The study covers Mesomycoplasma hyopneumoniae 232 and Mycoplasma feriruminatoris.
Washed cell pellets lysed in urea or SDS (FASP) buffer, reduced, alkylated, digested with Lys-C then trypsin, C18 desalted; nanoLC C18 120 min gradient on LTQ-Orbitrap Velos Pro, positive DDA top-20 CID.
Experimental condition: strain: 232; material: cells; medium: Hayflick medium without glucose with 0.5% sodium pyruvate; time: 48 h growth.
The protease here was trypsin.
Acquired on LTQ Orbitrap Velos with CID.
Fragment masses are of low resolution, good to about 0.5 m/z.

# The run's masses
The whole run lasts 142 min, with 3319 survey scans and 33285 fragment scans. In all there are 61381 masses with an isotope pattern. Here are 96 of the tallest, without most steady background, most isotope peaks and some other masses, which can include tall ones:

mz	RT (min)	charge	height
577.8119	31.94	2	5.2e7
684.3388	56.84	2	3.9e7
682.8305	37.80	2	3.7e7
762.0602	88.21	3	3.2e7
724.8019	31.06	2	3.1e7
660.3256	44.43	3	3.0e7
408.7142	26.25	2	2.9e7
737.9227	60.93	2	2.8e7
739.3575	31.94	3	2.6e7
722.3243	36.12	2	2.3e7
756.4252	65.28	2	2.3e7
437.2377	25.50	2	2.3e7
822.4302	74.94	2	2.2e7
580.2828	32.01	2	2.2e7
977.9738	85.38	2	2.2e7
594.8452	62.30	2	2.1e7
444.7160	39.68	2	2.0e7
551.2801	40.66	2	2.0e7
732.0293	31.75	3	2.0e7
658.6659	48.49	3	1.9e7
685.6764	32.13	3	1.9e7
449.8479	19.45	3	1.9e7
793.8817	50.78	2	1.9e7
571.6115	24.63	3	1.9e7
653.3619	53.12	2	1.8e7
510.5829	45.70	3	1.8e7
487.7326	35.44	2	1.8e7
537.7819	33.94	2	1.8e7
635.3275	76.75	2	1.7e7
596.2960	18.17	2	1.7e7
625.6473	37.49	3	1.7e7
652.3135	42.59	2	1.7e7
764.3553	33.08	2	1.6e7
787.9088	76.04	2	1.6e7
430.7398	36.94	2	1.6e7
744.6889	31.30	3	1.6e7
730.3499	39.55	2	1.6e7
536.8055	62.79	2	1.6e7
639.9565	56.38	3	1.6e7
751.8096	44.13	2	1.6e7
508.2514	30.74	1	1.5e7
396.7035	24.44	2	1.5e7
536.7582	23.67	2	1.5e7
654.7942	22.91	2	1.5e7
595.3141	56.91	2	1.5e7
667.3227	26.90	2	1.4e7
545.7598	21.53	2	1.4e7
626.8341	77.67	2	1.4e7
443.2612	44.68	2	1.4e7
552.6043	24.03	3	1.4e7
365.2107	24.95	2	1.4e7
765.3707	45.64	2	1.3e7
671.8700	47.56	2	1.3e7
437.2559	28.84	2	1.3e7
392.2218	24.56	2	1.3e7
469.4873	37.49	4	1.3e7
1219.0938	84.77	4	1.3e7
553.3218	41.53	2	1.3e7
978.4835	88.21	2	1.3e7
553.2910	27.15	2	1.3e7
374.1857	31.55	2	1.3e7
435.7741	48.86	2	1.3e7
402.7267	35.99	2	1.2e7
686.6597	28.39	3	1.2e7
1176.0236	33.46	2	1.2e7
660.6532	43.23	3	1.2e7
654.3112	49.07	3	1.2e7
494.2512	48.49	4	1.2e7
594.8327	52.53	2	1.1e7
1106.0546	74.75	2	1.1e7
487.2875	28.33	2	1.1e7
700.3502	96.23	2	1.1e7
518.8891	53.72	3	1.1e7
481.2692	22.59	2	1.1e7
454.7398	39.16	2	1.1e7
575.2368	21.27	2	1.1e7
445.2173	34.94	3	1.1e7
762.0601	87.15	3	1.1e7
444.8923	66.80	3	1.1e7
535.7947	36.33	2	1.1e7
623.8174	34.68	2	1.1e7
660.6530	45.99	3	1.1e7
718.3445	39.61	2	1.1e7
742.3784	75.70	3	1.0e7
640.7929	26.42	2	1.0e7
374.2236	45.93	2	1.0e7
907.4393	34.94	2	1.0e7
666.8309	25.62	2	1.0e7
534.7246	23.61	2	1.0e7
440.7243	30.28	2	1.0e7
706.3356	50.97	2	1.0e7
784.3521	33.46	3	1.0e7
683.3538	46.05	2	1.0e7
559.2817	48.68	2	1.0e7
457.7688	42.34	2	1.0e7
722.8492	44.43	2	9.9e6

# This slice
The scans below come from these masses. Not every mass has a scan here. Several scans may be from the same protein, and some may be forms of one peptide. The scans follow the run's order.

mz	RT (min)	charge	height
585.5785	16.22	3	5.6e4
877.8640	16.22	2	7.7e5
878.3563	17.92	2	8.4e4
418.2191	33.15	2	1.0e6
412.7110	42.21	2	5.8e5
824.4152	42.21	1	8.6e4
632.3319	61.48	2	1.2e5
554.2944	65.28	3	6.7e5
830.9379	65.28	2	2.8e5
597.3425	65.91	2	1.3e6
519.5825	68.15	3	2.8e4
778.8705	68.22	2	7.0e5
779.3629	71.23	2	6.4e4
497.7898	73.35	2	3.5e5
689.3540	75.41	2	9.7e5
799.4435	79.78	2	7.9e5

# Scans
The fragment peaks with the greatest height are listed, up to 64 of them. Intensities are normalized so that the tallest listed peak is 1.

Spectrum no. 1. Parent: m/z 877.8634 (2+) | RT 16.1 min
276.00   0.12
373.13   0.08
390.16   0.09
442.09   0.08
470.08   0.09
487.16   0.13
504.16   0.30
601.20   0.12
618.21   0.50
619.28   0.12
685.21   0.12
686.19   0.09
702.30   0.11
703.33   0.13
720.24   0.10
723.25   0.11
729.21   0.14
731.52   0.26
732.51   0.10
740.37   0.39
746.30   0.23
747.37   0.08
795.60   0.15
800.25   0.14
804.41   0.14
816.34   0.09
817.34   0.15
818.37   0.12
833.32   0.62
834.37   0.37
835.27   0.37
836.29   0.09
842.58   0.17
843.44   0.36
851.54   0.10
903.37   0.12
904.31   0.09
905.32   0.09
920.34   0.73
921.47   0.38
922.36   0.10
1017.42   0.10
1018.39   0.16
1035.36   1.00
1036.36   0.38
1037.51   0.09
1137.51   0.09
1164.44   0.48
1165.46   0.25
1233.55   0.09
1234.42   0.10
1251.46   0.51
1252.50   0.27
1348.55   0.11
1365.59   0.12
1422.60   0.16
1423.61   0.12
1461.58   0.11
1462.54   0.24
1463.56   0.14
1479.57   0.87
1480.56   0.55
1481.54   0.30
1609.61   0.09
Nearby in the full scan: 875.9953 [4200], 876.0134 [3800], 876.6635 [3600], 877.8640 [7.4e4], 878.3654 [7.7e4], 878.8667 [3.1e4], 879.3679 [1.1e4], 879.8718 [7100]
Rank 1: FQGGNSEDSSQNNQDK (prob. 99%)
Protein: Membrane protein P80 (mhp363, Q600U1, Mesomycoplasma hyopneumoniae)
What each peak is:
m/z 276.00: b2
m/z 373.13: b4-NH3 or y3-NH3
m/z 390.16: y3 or b4
m/z 487.16: b5-NH3 or y4-NH3
m/z 504.16: y4 or b5
m/z 601.20: y5-NH3
m/z 618.21: y5
m/z 619.28: y5 M+1
m/z 702.30: b7-H2O
m/z 720.24: b7
m/z 729.21: y6-NH3
m/z 740.37: y14++
m/z 746.30: y6
m/z 747.37: y6 M+1
m/z 804.41: y15++
m/z 816.34: y7-NH3
m/z 817.34: b8-H2O
m/z 833.32: y7
m/z 834.37: y7 M+1
m/z 835.27: b8
m/z 836.29: b8 M+1
m/z 903.37: y8-NH3
m/z 920.34: y8
m/z 921.47: y8 M+1
m/z 922.36: b9
m/z 1017.42: y9-H2O
m/z 1018.39: y9-NH3
m/z 1035.36: y9
m/z 1036.36: y9 M+1
m/z 1137.51: b11
m/z 1164.44: y10
m/z 1165.46: y10 M+1
m/z 1233.55: y11-H2O or b12-H2O
m/z 1234.42: b12-NH3 or y11-NH3
m/z 1251.46: y11
m/z 1252.50: y11 M+1
m/z 1348.55: b13-NH3 or y12-NH3
m/z 1365.59: y12
m/z 1422.60: y13
m/z 1423.61: y13 M+1
m/z 1461.58: y14-H2O
m/z 1462.54: y14-NH3
m/z 1463.56: y14-NH3 M+1
m/z 1479.57: y14
m/z 1480.56: y14 M+1

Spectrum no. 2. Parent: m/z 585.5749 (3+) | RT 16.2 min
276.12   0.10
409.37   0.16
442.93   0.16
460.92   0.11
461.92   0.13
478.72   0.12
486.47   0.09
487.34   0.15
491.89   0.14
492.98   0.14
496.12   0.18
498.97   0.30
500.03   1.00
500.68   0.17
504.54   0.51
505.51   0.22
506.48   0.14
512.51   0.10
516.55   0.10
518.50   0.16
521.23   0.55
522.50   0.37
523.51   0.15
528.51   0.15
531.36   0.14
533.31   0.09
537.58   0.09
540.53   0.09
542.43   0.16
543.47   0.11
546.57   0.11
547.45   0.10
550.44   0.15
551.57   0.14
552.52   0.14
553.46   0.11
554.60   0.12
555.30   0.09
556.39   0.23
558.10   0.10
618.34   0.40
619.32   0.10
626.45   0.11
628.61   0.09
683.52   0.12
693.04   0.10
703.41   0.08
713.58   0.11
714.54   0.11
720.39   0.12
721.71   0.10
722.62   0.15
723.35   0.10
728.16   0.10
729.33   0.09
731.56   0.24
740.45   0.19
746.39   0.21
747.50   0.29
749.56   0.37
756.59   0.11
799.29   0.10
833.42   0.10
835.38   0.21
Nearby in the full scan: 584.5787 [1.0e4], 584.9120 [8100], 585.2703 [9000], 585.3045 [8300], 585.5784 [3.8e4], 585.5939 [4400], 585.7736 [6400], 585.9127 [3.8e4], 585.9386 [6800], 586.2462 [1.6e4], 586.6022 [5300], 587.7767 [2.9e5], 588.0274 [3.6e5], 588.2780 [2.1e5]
The same neutral mass as scan 1, at another charge and at about the same time. Shared peaks include that scan's b2, b7, b8, y5, y6, y7 and y14++.
Rank 1: FQGGNSEDSSQNNQDK (prob. 90%)
Protein: Membrane protein P80 (mhp363, Q600U1, Mesomycoplasma hyopneumoniae)
What each peak is:
m/z 276.12: b2
m/z 460.92: y8++
m/z 461.92: b9++
m/z 518.50: y9++
m/z 618.34: y5
m/z 619.32: y5 M+1
m/z 626.45: y11++ or b12++
m/z 683.52: y12++ or b13++
m/z 720.39: b7
m/z 740.45: y14++
m/z 746.39: y6
m/z 747.50: b14++
m/z 833.42: y7
m/z 835.38: b8

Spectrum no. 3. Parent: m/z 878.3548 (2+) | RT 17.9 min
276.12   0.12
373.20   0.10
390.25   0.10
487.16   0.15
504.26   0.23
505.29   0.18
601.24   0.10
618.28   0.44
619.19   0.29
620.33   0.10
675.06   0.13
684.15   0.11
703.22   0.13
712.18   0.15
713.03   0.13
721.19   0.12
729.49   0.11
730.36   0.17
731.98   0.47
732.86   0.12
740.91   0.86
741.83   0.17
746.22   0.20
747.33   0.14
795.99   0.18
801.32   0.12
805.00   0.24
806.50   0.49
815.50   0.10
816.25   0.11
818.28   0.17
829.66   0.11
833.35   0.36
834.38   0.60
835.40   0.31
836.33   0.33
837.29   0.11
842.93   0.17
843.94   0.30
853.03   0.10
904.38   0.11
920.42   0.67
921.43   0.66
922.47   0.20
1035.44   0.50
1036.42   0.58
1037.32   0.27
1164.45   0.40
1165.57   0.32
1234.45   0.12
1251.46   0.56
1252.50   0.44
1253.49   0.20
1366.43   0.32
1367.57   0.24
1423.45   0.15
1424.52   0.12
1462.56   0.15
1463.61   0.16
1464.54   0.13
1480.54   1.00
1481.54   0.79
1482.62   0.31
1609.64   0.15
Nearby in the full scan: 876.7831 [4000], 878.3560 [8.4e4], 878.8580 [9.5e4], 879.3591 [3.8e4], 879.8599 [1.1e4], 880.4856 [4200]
Relative to scan 1, this peptide measures about 0.98 Da heavier. The peaks in common include that scan's b2, y5, y6, y7, y8, y9, y10 and y11.
Rank 1: FQGGN[Deamidated]SEDSSQNNQDK (prob. 70%); alternatively FQGGNSEDSSQNN[Deamidated]QDK (prob. 20%)
The doubt is over which residue is modified.
Protein: Membrane protein P80 (mhp363, Q600U1, Mesomycoplasma hyopneumoniae)
What each peak is for the first candidate:
m/z 276.12: b2
m/z 373.20: y3-NH3 or b4-NH3
m/z 390.25: y3 or b4
m/z 487.16: b5-H2O or y4-NH3
m/z 504.26: y4
m/z 601.24: y5-NH3
m/z 618.28: y5
m/z 703.22: b7-H2O
m/z 712.18: y13++
m/z 721.19: b7
m/z 740.91: y14++
m/z 746.22: y6
m/z 795.99: y15-H2O++
m/z 805.00: y15++
m/z 816.25: y7-NH3
m/z 818.28: b8-H2O
m/z 833.35: y7
m/z 836.33: b8
m/z 837.29: b8 M+1
m/z 920.42: y8
m/z 1035.44: y9
m/z 1164.45: y10
m/z 1165.57: y10 M+1
m/z 1234.45: b12-H2O or y11-NH3
m/z 1251.46: y11
m/z 1366.43: y12
m/z 1367.57: y12 M+1
m/z 1423.45: y13
m/z 1424.52: y13 M+1
m/z 1462.56: y14-H2O
m/z 1463.61: y14-NH3
m/z 1464.54: y14-NH3 M+1
m/z 1480.54: y14
m/z 1481.54: y14 M+1
m/z 1609.64: b15

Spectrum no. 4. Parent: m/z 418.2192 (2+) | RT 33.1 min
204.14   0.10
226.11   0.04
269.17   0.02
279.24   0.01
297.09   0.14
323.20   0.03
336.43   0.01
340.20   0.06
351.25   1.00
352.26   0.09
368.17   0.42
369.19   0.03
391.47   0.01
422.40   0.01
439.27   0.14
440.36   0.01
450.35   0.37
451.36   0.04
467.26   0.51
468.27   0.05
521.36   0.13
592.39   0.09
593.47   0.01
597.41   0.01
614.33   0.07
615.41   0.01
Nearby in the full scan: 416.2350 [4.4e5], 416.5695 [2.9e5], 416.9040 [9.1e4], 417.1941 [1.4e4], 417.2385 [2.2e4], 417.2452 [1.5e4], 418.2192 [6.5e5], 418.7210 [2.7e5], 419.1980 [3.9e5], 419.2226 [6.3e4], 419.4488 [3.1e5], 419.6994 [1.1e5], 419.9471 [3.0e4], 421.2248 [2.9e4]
Rank 1: ENAAVFGK (prob. 99%)
Protein: Membrane protein P80 (mhp363, Q600U1, Mesomycoplasma hyopneumoniae)
What each peak is:
m/z 204.14: y2
m/z 226.11: b2-H2O
m/z 297.09: b3-H2O
m/z 351.25: y3
m/z 352.26: y3 M+1
m/z 368.17: b4-H2O
m/z 450.35: y4
m/z 451.36: y4 M+1
m/z 467.26: b5-H2O
m/z 521.36: y5
m/z 592.39: y6
m/z 593.47: y6 M+1
m/z 614.33: b6-H2O

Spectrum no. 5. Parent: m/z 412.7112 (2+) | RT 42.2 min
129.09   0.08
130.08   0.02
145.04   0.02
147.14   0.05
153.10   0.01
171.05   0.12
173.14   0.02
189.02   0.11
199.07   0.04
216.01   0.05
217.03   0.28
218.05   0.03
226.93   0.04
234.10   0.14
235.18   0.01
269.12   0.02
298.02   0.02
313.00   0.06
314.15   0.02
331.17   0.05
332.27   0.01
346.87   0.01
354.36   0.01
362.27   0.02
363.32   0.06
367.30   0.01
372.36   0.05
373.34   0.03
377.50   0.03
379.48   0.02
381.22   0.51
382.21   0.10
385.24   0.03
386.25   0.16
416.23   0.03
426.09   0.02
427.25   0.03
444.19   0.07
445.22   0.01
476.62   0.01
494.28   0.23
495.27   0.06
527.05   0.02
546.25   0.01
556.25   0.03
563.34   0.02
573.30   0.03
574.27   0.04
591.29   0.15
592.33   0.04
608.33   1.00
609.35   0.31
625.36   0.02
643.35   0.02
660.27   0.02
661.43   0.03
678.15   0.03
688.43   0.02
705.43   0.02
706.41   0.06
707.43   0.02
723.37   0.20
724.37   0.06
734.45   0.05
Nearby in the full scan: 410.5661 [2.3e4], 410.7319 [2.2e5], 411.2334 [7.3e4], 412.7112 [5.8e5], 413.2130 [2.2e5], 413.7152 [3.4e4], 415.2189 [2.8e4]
Rank 1: TDNLFSK (prob. 99%)
Protein: Membrane protein P80 (mhp363, Q600U1, Mesomycoplasma hyopneumoniae)
What each peak is:
m/z 129.09: y1-H2O
m/z 147.14: y1
m/z 189.02: a2
m/z 199.07: b2-H2O
m/z 217.03: b2
m/z 234.10: y2
m/z 331.17: b3
m/z 381.22: y3
m/z 382.21: y3 M+1
m/z 416.23: a4
m/z 427.25: b4-NH3
m/z 444.19: b4
m/z 445.22: b4 M+1
m/z 494.28: y4
m/z 495.27: y4 M+1
m/z 573.30: b5-H2O
m/z 574.27: b5-NH3
m/z 591.29: b5
m/z 592.33: b5 M+1
m/z 608.33: y5
m/z 609.35: y5 M+1
m/z 660.27: b6-H2O
m/z 706.41: y6-NH3
m/z 707.43: y6-NH3 M+1
m/z 723.37: y6
m/z 724.37: y6 M+1

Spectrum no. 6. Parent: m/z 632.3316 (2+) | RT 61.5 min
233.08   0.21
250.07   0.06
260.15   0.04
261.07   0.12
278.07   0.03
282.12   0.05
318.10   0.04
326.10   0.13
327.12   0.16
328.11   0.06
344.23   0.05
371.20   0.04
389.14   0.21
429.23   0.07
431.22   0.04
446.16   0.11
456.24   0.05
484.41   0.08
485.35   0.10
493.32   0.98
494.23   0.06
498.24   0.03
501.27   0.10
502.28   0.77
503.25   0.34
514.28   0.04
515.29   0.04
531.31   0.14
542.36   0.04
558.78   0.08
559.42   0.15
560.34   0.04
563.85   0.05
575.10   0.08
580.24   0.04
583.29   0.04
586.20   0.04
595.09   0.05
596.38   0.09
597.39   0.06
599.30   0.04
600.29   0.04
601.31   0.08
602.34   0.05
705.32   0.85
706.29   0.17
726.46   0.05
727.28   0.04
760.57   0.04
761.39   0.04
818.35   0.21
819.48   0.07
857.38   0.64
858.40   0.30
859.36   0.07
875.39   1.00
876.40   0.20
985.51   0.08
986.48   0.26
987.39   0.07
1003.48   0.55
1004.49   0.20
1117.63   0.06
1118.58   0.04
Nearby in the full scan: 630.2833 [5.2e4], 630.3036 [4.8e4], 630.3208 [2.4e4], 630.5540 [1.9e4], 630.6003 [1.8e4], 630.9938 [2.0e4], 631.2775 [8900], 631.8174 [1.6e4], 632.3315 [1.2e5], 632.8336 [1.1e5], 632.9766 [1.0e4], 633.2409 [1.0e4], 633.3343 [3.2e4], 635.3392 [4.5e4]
Rank 1: FIQGLSDNELK (prob. 99%)
Protein: Membrane protein P80 (mhp363, Q600U1, Mesomycoplasma hyopneumoniae)
What each peak is:
m/z 233.08: a2
m/z 260.15: y2
m/z 261.07: b2
m/z 389.14: b3 or y3
m/z 446.16: b4
m/z 493.32: y9-H2O++
m/z 502.28: y9++
m/z 503.25: y4
m/z 531.31: a5
m/z 542.36: b5-NH3
m/z 558.78: y10++
m/z 601.31: y5-NH3
m/z 705.32: y6
m/z 706.29: y6 M+1
m/z 761.39: b7
m/z 818.35: y7
m/z 819.48: y7 M+1
m/z 857.38: b8-H2O
m/z 858.40: b8-H2O M+1
m/z 875.39: y8
m/z 876.40: y8 M+1
m/z 985.51: y9-H2O
m/z 986.48: y9-NH3 or b9-H2O
m/z 1003.48: y9
m/z 1117.63: b10
m/z 1118.58: b10 M+1

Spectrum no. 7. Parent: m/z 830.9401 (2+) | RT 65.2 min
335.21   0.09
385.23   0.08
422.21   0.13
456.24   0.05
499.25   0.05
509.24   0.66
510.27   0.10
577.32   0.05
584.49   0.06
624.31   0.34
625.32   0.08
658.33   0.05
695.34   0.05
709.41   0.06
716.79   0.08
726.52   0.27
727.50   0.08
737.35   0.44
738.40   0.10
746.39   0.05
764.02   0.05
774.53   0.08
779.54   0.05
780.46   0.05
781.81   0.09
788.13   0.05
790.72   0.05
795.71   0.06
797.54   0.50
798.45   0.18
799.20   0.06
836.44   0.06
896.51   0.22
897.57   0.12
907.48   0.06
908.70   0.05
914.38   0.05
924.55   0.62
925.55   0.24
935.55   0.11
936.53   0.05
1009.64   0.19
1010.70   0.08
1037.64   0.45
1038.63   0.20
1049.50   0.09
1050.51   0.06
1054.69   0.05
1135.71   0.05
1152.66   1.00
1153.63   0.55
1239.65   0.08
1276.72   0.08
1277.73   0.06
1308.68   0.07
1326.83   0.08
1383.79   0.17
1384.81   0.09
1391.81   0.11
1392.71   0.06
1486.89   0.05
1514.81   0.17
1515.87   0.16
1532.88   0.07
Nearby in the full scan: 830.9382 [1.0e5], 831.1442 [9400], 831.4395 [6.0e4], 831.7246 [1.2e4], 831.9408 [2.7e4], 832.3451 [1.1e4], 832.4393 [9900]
Rank 1: IRDNLNVVLDSSGMK (prob. 99%)
Protein: Membrane protein P80 (mhp363, Q600U1, Mesomycoplasma hyopneumoniae)
What each peak is:
m/z 335.21: y3
m/z 385.23: b3
m/z 422.21: y4
m/z 499.25: b4
m/z 509.24: y5
m/z 510.27: y5 M+1
m/z 584.49: a5
m/z 624.31: y6
m/z 625.32: y6 M+1
m/z 709.41: b6-NH3
m/z 726.52: b6
m/z 727.50: b6 M+1
m/z 737.35: y7
m/z 738.40: y7 M+1
m/z 774.53: y14++
m/z 797.54: a7
m/z 836.44: y8
m/z 907.48: b8-NH3
m/z 924.55: b8
m/z 925.55: b8 M+1
m/z 935.55: y9
m/z 936.53: y9 M+1
m/z 1009.64: a9
m/z 1037.64: b9
m/z 1038.63: b9 M+1
m/z 1049.50: y10
m/z 1050.51: y10 M+1
m/z 1135.71: b10-NH3
m/z 1152.66: b10
m/z 1153.63: b10 M+1
m/z 1239.65: b11
m/z 1276.72: y12
m/z 1277.73: y12 M+1
m/z 1308.68: b12-H2O
m/z 1326.83: b12
m/z 1383.79: b13
m/z 1384.81: b13 M+1
m/z 1391.81: y13
m/z 1392.71: y13 M+1
m/z 1486.89: a14
m/z 1514.81: b14
m/z 1515.87: b14 M+1

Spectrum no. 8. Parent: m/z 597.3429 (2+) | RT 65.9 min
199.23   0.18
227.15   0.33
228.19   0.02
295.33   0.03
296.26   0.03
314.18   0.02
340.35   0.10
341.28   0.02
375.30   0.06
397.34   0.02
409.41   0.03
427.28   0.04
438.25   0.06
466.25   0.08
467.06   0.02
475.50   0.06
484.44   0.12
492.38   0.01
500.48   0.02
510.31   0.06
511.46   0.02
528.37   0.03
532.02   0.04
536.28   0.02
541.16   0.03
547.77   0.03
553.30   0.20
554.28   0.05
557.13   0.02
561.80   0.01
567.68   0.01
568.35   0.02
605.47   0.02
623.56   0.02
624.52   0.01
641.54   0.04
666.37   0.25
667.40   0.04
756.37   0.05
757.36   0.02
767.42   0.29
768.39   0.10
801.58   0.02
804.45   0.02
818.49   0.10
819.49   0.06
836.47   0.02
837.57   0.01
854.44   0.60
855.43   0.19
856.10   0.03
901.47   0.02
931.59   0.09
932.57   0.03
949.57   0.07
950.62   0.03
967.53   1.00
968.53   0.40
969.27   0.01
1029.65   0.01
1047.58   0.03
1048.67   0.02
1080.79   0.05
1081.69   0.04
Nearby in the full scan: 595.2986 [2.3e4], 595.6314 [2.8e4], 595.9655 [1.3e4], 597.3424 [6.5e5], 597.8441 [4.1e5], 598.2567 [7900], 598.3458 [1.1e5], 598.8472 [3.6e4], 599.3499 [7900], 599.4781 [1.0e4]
Rank 1: ILLSTIDYQK (prob. 99%)
Protein: Membrane protein P80 (mhp363, Q600U1, Mesomycoplasma hyopneumoniae)
What each peak is:
m/z 199.23: a2
m/z 227.15: b2
m/z 340.35: b3
m/z 409.41: b4-H2O
m/z 427.28: b4
m/z 438.25: y3
m/z 484.44: y8++
m/z 510.31: b5-H2O
m/z 511.46: b5-H2O M+1
m/z 528.37: b5
m/z 553.30: y4
m/z 554.28: y4 M+1
m/z 641.54: b6
m/z 666.37: y5
m/z 667.40: y5 M+1
m/z 756.37: b7
m/z 757.36: b7 M+1
m/z 767.42: y6
m/z 768.39: y6 M+1
m/z 836.47: y7-H2O
m/z 854.44: y7
m/z 855.43: y7 M+1
m/z 949.57: y8-H2O
m/z 950.62: y8-H2O M+1
m/z 967.53: y8
m/z 968.53: y8 M+1
m/z 1047.58: b9
m/z 1048.67: b9 M+1

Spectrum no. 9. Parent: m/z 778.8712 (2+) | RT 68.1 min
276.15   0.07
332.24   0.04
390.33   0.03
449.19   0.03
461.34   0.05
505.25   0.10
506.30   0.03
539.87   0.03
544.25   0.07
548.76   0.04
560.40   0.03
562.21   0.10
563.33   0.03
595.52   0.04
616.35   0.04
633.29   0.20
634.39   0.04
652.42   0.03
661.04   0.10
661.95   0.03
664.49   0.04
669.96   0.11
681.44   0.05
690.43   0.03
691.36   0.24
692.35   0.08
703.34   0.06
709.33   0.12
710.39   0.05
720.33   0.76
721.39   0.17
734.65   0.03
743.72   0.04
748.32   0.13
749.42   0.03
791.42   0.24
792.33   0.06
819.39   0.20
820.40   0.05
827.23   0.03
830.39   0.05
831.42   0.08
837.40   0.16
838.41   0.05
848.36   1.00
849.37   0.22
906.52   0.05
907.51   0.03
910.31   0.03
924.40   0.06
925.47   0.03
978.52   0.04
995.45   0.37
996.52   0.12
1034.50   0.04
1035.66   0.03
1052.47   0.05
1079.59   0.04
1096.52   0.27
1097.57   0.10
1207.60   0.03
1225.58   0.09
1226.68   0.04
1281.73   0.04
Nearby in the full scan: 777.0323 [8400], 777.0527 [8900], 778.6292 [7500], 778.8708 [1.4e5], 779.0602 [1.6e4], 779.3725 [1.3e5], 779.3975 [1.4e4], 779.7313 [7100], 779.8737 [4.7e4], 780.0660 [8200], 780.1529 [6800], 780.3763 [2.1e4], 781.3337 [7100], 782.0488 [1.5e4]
Rank 1: AFLETFGASQNDTR (prob. 99%)
Protein: Membrane protein P80 (mhp363, Q600U1, Mesomycoplasma hyopneumoniae)
What each peak is:
m/z 276.15: y2
m/z 332.24: b3
m/z 461.34: b4
m/z 505.25: y4
m/z 506.30: y4 M+1
m/z 544.25: b5-H2O
m/z 548.76: y10++
m/z 562.21: b5
m/z 563.33: b5 M+1
m/z 616.35: y5-NH3
m/z 633.29: y5
m/z 634.39: y5 M+1
m/z 661.04: y12-H2O++
m/z 669.96: y12++
m/z 681.44: a6
m/z 691.36: b6-H2O
m/z 692.35: b6-H2O M+1
m/z 703.34: y6-NH3
m/z 709.33: b6
m/z 710.39: b6 M+1
m/z 720.33: y6
m/z 721.39: y6 M+1
m/z 748.32: b7-H2O
m/z 749.42: b7-H2O M+1
m/z 791.42: y7
m/z 792.33: y7 M+1
m/z 819.39: b8-H2O
m/z 820.40: b8-H2O M+1
m/z 830.39: y8-H2O
m/z 831.42: y8-NH3
m/z 837.40: b8
m/z 838.41: b8 M+1
m/z 848.36: y8
m/z 849.37: y8 M+1
m/z 906.52: b9-H2O
m/z 907.51: b9-H2O M+1
m/z 924.40: b9
m/z 925.47: b9 M+1
m/z 978.52: y9-NH3
m/z 995.45: y9
m/z 996.52: y9 M+1
m/z 1034.50: b10-H2O
m/z 1052.47: b10
m/z 1096.52: y10
m/z 1097.57: y10 M+1
m/z 1207.60: y11-H2O
m/z 1225.58: y11
m/z 1226.68: y11 M+1

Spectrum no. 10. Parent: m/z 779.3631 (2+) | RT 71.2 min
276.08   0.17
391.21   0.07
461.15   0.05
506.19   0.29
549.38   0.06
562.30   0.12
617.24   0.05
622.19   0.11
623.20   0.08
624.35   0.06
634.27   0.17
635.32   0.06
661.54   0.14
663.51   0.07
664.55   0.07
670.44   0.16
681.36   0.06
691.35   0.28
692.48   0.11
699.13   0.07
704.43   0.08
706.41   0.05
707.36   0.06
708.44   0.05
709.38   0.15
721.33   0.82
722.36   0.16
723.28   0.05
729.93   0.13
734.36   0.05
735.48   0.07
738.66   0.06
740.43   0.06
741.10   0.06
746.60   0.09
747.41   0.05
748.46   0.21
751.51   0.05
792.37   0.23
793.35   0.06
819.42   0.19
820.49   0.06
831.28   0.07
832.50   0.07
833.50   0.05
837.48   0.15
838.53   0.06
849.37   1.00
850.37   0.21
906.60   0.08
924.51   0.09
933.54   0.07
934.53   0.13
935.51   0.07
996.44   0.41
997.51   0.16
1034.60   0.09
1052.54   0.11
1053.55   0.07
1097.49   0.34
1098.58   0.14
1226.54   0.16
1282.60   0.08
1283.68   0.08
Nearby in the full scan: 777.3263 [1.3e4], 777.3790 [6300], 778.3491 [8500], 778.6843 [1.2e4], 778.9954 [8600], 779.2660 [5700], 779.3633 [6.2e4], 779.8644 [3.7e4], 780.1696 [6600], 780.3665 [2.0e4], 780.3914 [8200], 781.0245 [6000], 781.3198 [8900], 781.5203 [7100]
Compared with scan 9, this peptide measures about 0.98 Da heavier. Recurring here: that scan's b4, b5, b6, b8, b9, b10, y2 and y12++.
Rank 1: AFLETFGASQN[Deamidated]DTR (prob. 95%)
Protein: Membrane protein P80 (mhp363, Q600U1, Mesomycoplasma hyopneumoniae)
What each peak is:
m/z 276.08: y2
m/z 391.21: y3
m/z 461.15: b4
m/z 506.19: y4
m/z 549.38: y10++
m/z 562.30: b5
m/z 617.24: y5-NH3
m/z 634.27: y5
m/z 635.32: y5 M+1
m/z 661.54: y12-H2O++
m/z 670.44: y12++
m/z 681.36: a6
m/z 691.35: b6-H2O
m/z 692.48: b6-H2O M+1
m/z 709.38: b6
m/z 721.33: y6
m/z 722.36: y6 M+1
m/z 748.46: b7-H2O
m/z 792.37: y7
m/z 793.35: y7 M+1
m/z 819.42: b8-H2O
m/z 820.49: b8-H2O M+1
m/z 831.28: y8-H2O
m/z 837.48: b8
m/z 838.53: b8 M+1
m/z 849.37: y8
m/z 850.37: y8 M+1
m/z 924.51: b9
m/z 996.44: y9
m/z 997.51: y9 M+1
m/z 1034.60: b10-H2O
m/z 1052.54: b10
m/z 1053.55: b10 M+1
m/z 1097.49: y10
m/z 1098.58: y10 M+1
m/z 1226.54: y11
m/z 1282.60: b12

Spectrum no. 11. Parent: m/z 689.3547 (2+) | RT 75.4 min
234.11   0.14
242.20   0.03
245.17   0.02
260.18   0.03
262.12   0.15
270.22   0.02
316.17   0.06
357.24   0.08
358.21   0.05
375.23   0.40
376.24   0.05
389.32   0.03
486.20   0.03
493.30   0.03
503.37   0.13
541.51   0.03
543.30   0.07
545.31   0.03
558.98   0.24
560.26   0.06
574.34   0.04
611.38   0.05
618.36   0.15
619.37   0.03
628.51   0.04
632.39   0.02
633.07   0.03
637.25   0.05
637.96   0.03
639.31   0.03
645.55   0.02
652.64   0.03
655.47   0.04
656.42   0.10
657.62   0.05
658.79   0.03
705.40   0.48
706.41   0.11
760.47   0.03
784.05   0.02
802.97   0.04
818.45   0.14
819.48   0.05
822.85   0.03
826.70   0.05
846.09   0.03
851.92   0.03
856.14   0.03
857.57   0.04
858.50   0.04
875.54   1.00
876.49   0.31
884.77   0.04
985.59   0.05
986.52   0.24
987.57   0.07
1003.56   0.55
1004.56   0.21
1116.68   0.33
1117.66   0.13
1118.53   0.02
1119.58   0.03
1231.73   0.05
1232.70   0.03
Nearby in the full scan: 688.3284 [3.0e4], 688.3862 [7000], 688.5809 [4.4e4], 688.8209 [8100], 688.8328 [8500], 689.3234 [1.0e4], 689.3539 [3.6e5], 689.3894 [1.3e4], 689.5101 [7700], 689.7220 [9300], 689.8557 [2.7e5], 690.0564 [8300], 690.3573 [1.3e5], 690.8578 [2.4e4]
Relative to scan 6, the neutral mass is about 114.05 Da heavier. The peaks in common include that scan's y2, y6, y7, y8, y9 and y10++. Moved by the same mass: scan 6's b2 to 375.23 (b3 here), b4 to 560.26 (b5 here), b10 to 1231.73 (b11 here).
Rank 1: NFIQGLSDNELK (prob. 99%)
Protein: Membrane protein P80 (mhp363, Q600U1, Mesomycoplasma hyopneumoniae)
What each peak is:
m/z 234.11: a2
m/z 242.20: y2-H2O
m/z 245.17: b2-NH3
m/z 260.18: y2
m/z 262.12: b2
m/z 357.24: b3-H2O
m/z 375.23: b3
m/z 376.24: b3 M+1
m/z 389.32: y3
m/z 503.37: y4 or b4
m/z 543.30: b5-NH3
m/z 558.98: y10++
m/z 560.26: b5
m/z 618.36: y5
m/z 619.37: y5 M+1
m/z 632.39: y11++
m/z 655.47: b6-H2O
m/z 656.42: b6-NH3
m/z 657.62: b6-NH3 M+1
m/z 705.40: y6
m/z 706.41: y6 M+1
m/z 760.47: b7
m/z 818.45: y7
m/z 819.48: y7 M+1
m/z 875.54: y8
m/z 876.49: y8 M+1
m/z 985.59: y9-H2O
m/z 986.52: y9-NH3
m/z 987.57: y9-NH3 M+1
m/z 1003.56: y9
m/z 1004.56: y9 M+1
m/z 1116.68: y10
m/z 1117.66: y10 M+1
m/z 1118.53: b10
m/z 1231.73: b11
m/z 1232.70: b11 M+1

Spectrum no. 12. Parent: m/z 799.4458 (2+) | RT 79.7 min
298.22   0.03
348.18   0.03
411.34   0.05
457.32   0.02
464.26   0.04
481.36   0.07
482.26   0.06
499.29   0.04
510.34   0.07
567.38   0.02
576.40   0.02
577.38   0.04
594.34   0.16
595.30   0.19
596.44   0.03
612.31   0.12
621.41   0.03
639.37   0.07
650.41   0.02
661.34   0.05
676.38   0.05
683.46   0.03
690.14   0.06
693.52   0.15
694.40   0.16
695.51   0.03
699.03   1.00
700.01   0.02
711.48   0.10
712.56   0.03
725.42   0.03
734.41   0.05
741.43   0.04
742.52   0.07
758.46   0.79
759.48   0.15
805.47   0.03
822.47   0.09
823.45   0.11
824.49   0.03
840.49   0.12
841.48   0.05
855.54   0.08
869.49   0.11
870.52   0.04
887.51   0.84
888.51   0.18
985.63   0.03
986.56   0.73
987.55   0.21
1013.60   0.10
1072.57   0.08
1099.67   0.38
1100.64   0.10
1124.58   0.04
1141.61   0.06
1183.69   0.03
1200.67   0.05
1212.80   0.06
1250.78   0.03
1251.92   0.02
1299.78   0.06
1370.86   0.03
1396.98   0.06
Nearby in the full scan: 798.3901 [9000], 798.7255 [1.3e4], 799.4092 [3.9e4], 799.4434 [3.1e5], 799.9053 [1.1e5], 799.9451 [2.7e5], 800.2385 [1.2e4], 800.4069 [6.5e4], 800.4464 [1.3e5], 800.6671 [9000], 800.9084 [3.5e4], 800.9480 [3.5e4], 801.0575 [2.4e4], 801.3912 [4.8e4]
Rank 1: NSPSLLVEPSLLNSK (prob. 99%)
Protein: Membrane protein P80 (mhp363, Q600U1, Mesomycoplasma hyopneumoniae)
What each peak is:
m/z 348.18: y3
m/z 481.36: b5-H2O
m/z 499.29: b5
m/z 594.34: b6-H2O
m/z 595.30: b6-NH3
m/z 596.44: b6-NH3 M+1
m/z 612.31: b6
m/z 650.41: y12++
m/z 661.34: y6
m/z 683.46: a7
m/z 693.52: b7-H2O
m/z 694.40: b7-NH3
m/z 695.51: b7-NH3 M+1
m/z 699.03: y13++
m/z 711.48: b7
m/z 712.56: b7 M+1
m/z 741.43: y7-NH3
m/z 742.52: y14++
m/z 758.46: y7
m/z 759.48: y7 M+1
m/z 822.47: b8-H2O
m/z 823.45: b8-NH3
m/z 824.49: b8-NH3 M+1
m/z 840.49: b8
m/z 841.48: b8 M+1
m/z 869.49: y8-H2O
m/z 887.51: y8
m/z 888.51: y8 M+1
m/z 986.56: y9
m/z 987.55: y9 M+1
m/z 1099.67: y10
m/z 1100.64: y10 M+1
m/z 1212.80: y11
m/z 1250.78: b12
m/z 1251.92: b12 M+1
m/z 1299.78: y12

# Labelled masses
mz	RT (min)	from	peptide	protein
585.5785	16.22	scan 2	FQGGNSEDSSQNNQDK	mhp363
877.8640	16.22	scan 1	FQGGNSEDSSQNNQDK	mhp363
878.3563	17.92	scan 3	FQGGN[Deamidated]SEDSSQNNQDK (site uncertain)	mhp363
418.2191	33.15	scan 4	ENAAVFGK	mhp363
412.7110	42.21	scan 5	TDNLFSK	mhp363
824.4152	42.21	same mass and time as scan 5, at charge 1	TDNLFSK	mhp363
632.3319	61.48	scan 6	FIQGLSDNELK	mhp363
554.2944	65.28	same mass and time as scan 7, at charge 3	IRDNLNVVLDSSGMK	mhp363
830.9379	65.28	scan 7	IRDNLNVVLDSSGMK	mhp363
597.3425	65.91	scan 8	ILLSTIDYQK	mhp363
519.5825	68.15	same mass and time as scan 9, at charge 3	AFLETFGASQNDTR	mhp363
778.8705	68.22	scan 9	AFLETFGASQNDTR	mhp363
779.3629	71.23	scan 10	AFLETFGASQN[Deamidated]DTR	mhp363
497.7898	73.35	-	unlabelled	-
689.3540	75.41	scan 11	NFIQGLSDNELK	mhp363
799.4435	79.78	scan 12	NSPSLLVEPSLLNSK	mhp363

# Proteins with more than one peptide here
- Scans 1, 2, 3, 4, 5, 6, 7, 8, 9, 10, 11 and 12: 9 peptides of Membrane protein P80 (mhp363, Q600U1, Mesomycoplasma hyopneumoniae). These scans cover residues 379-404, 407-414, 445-451, 464-478, 492-503, 508-521 and 528-542 of its 701 residues.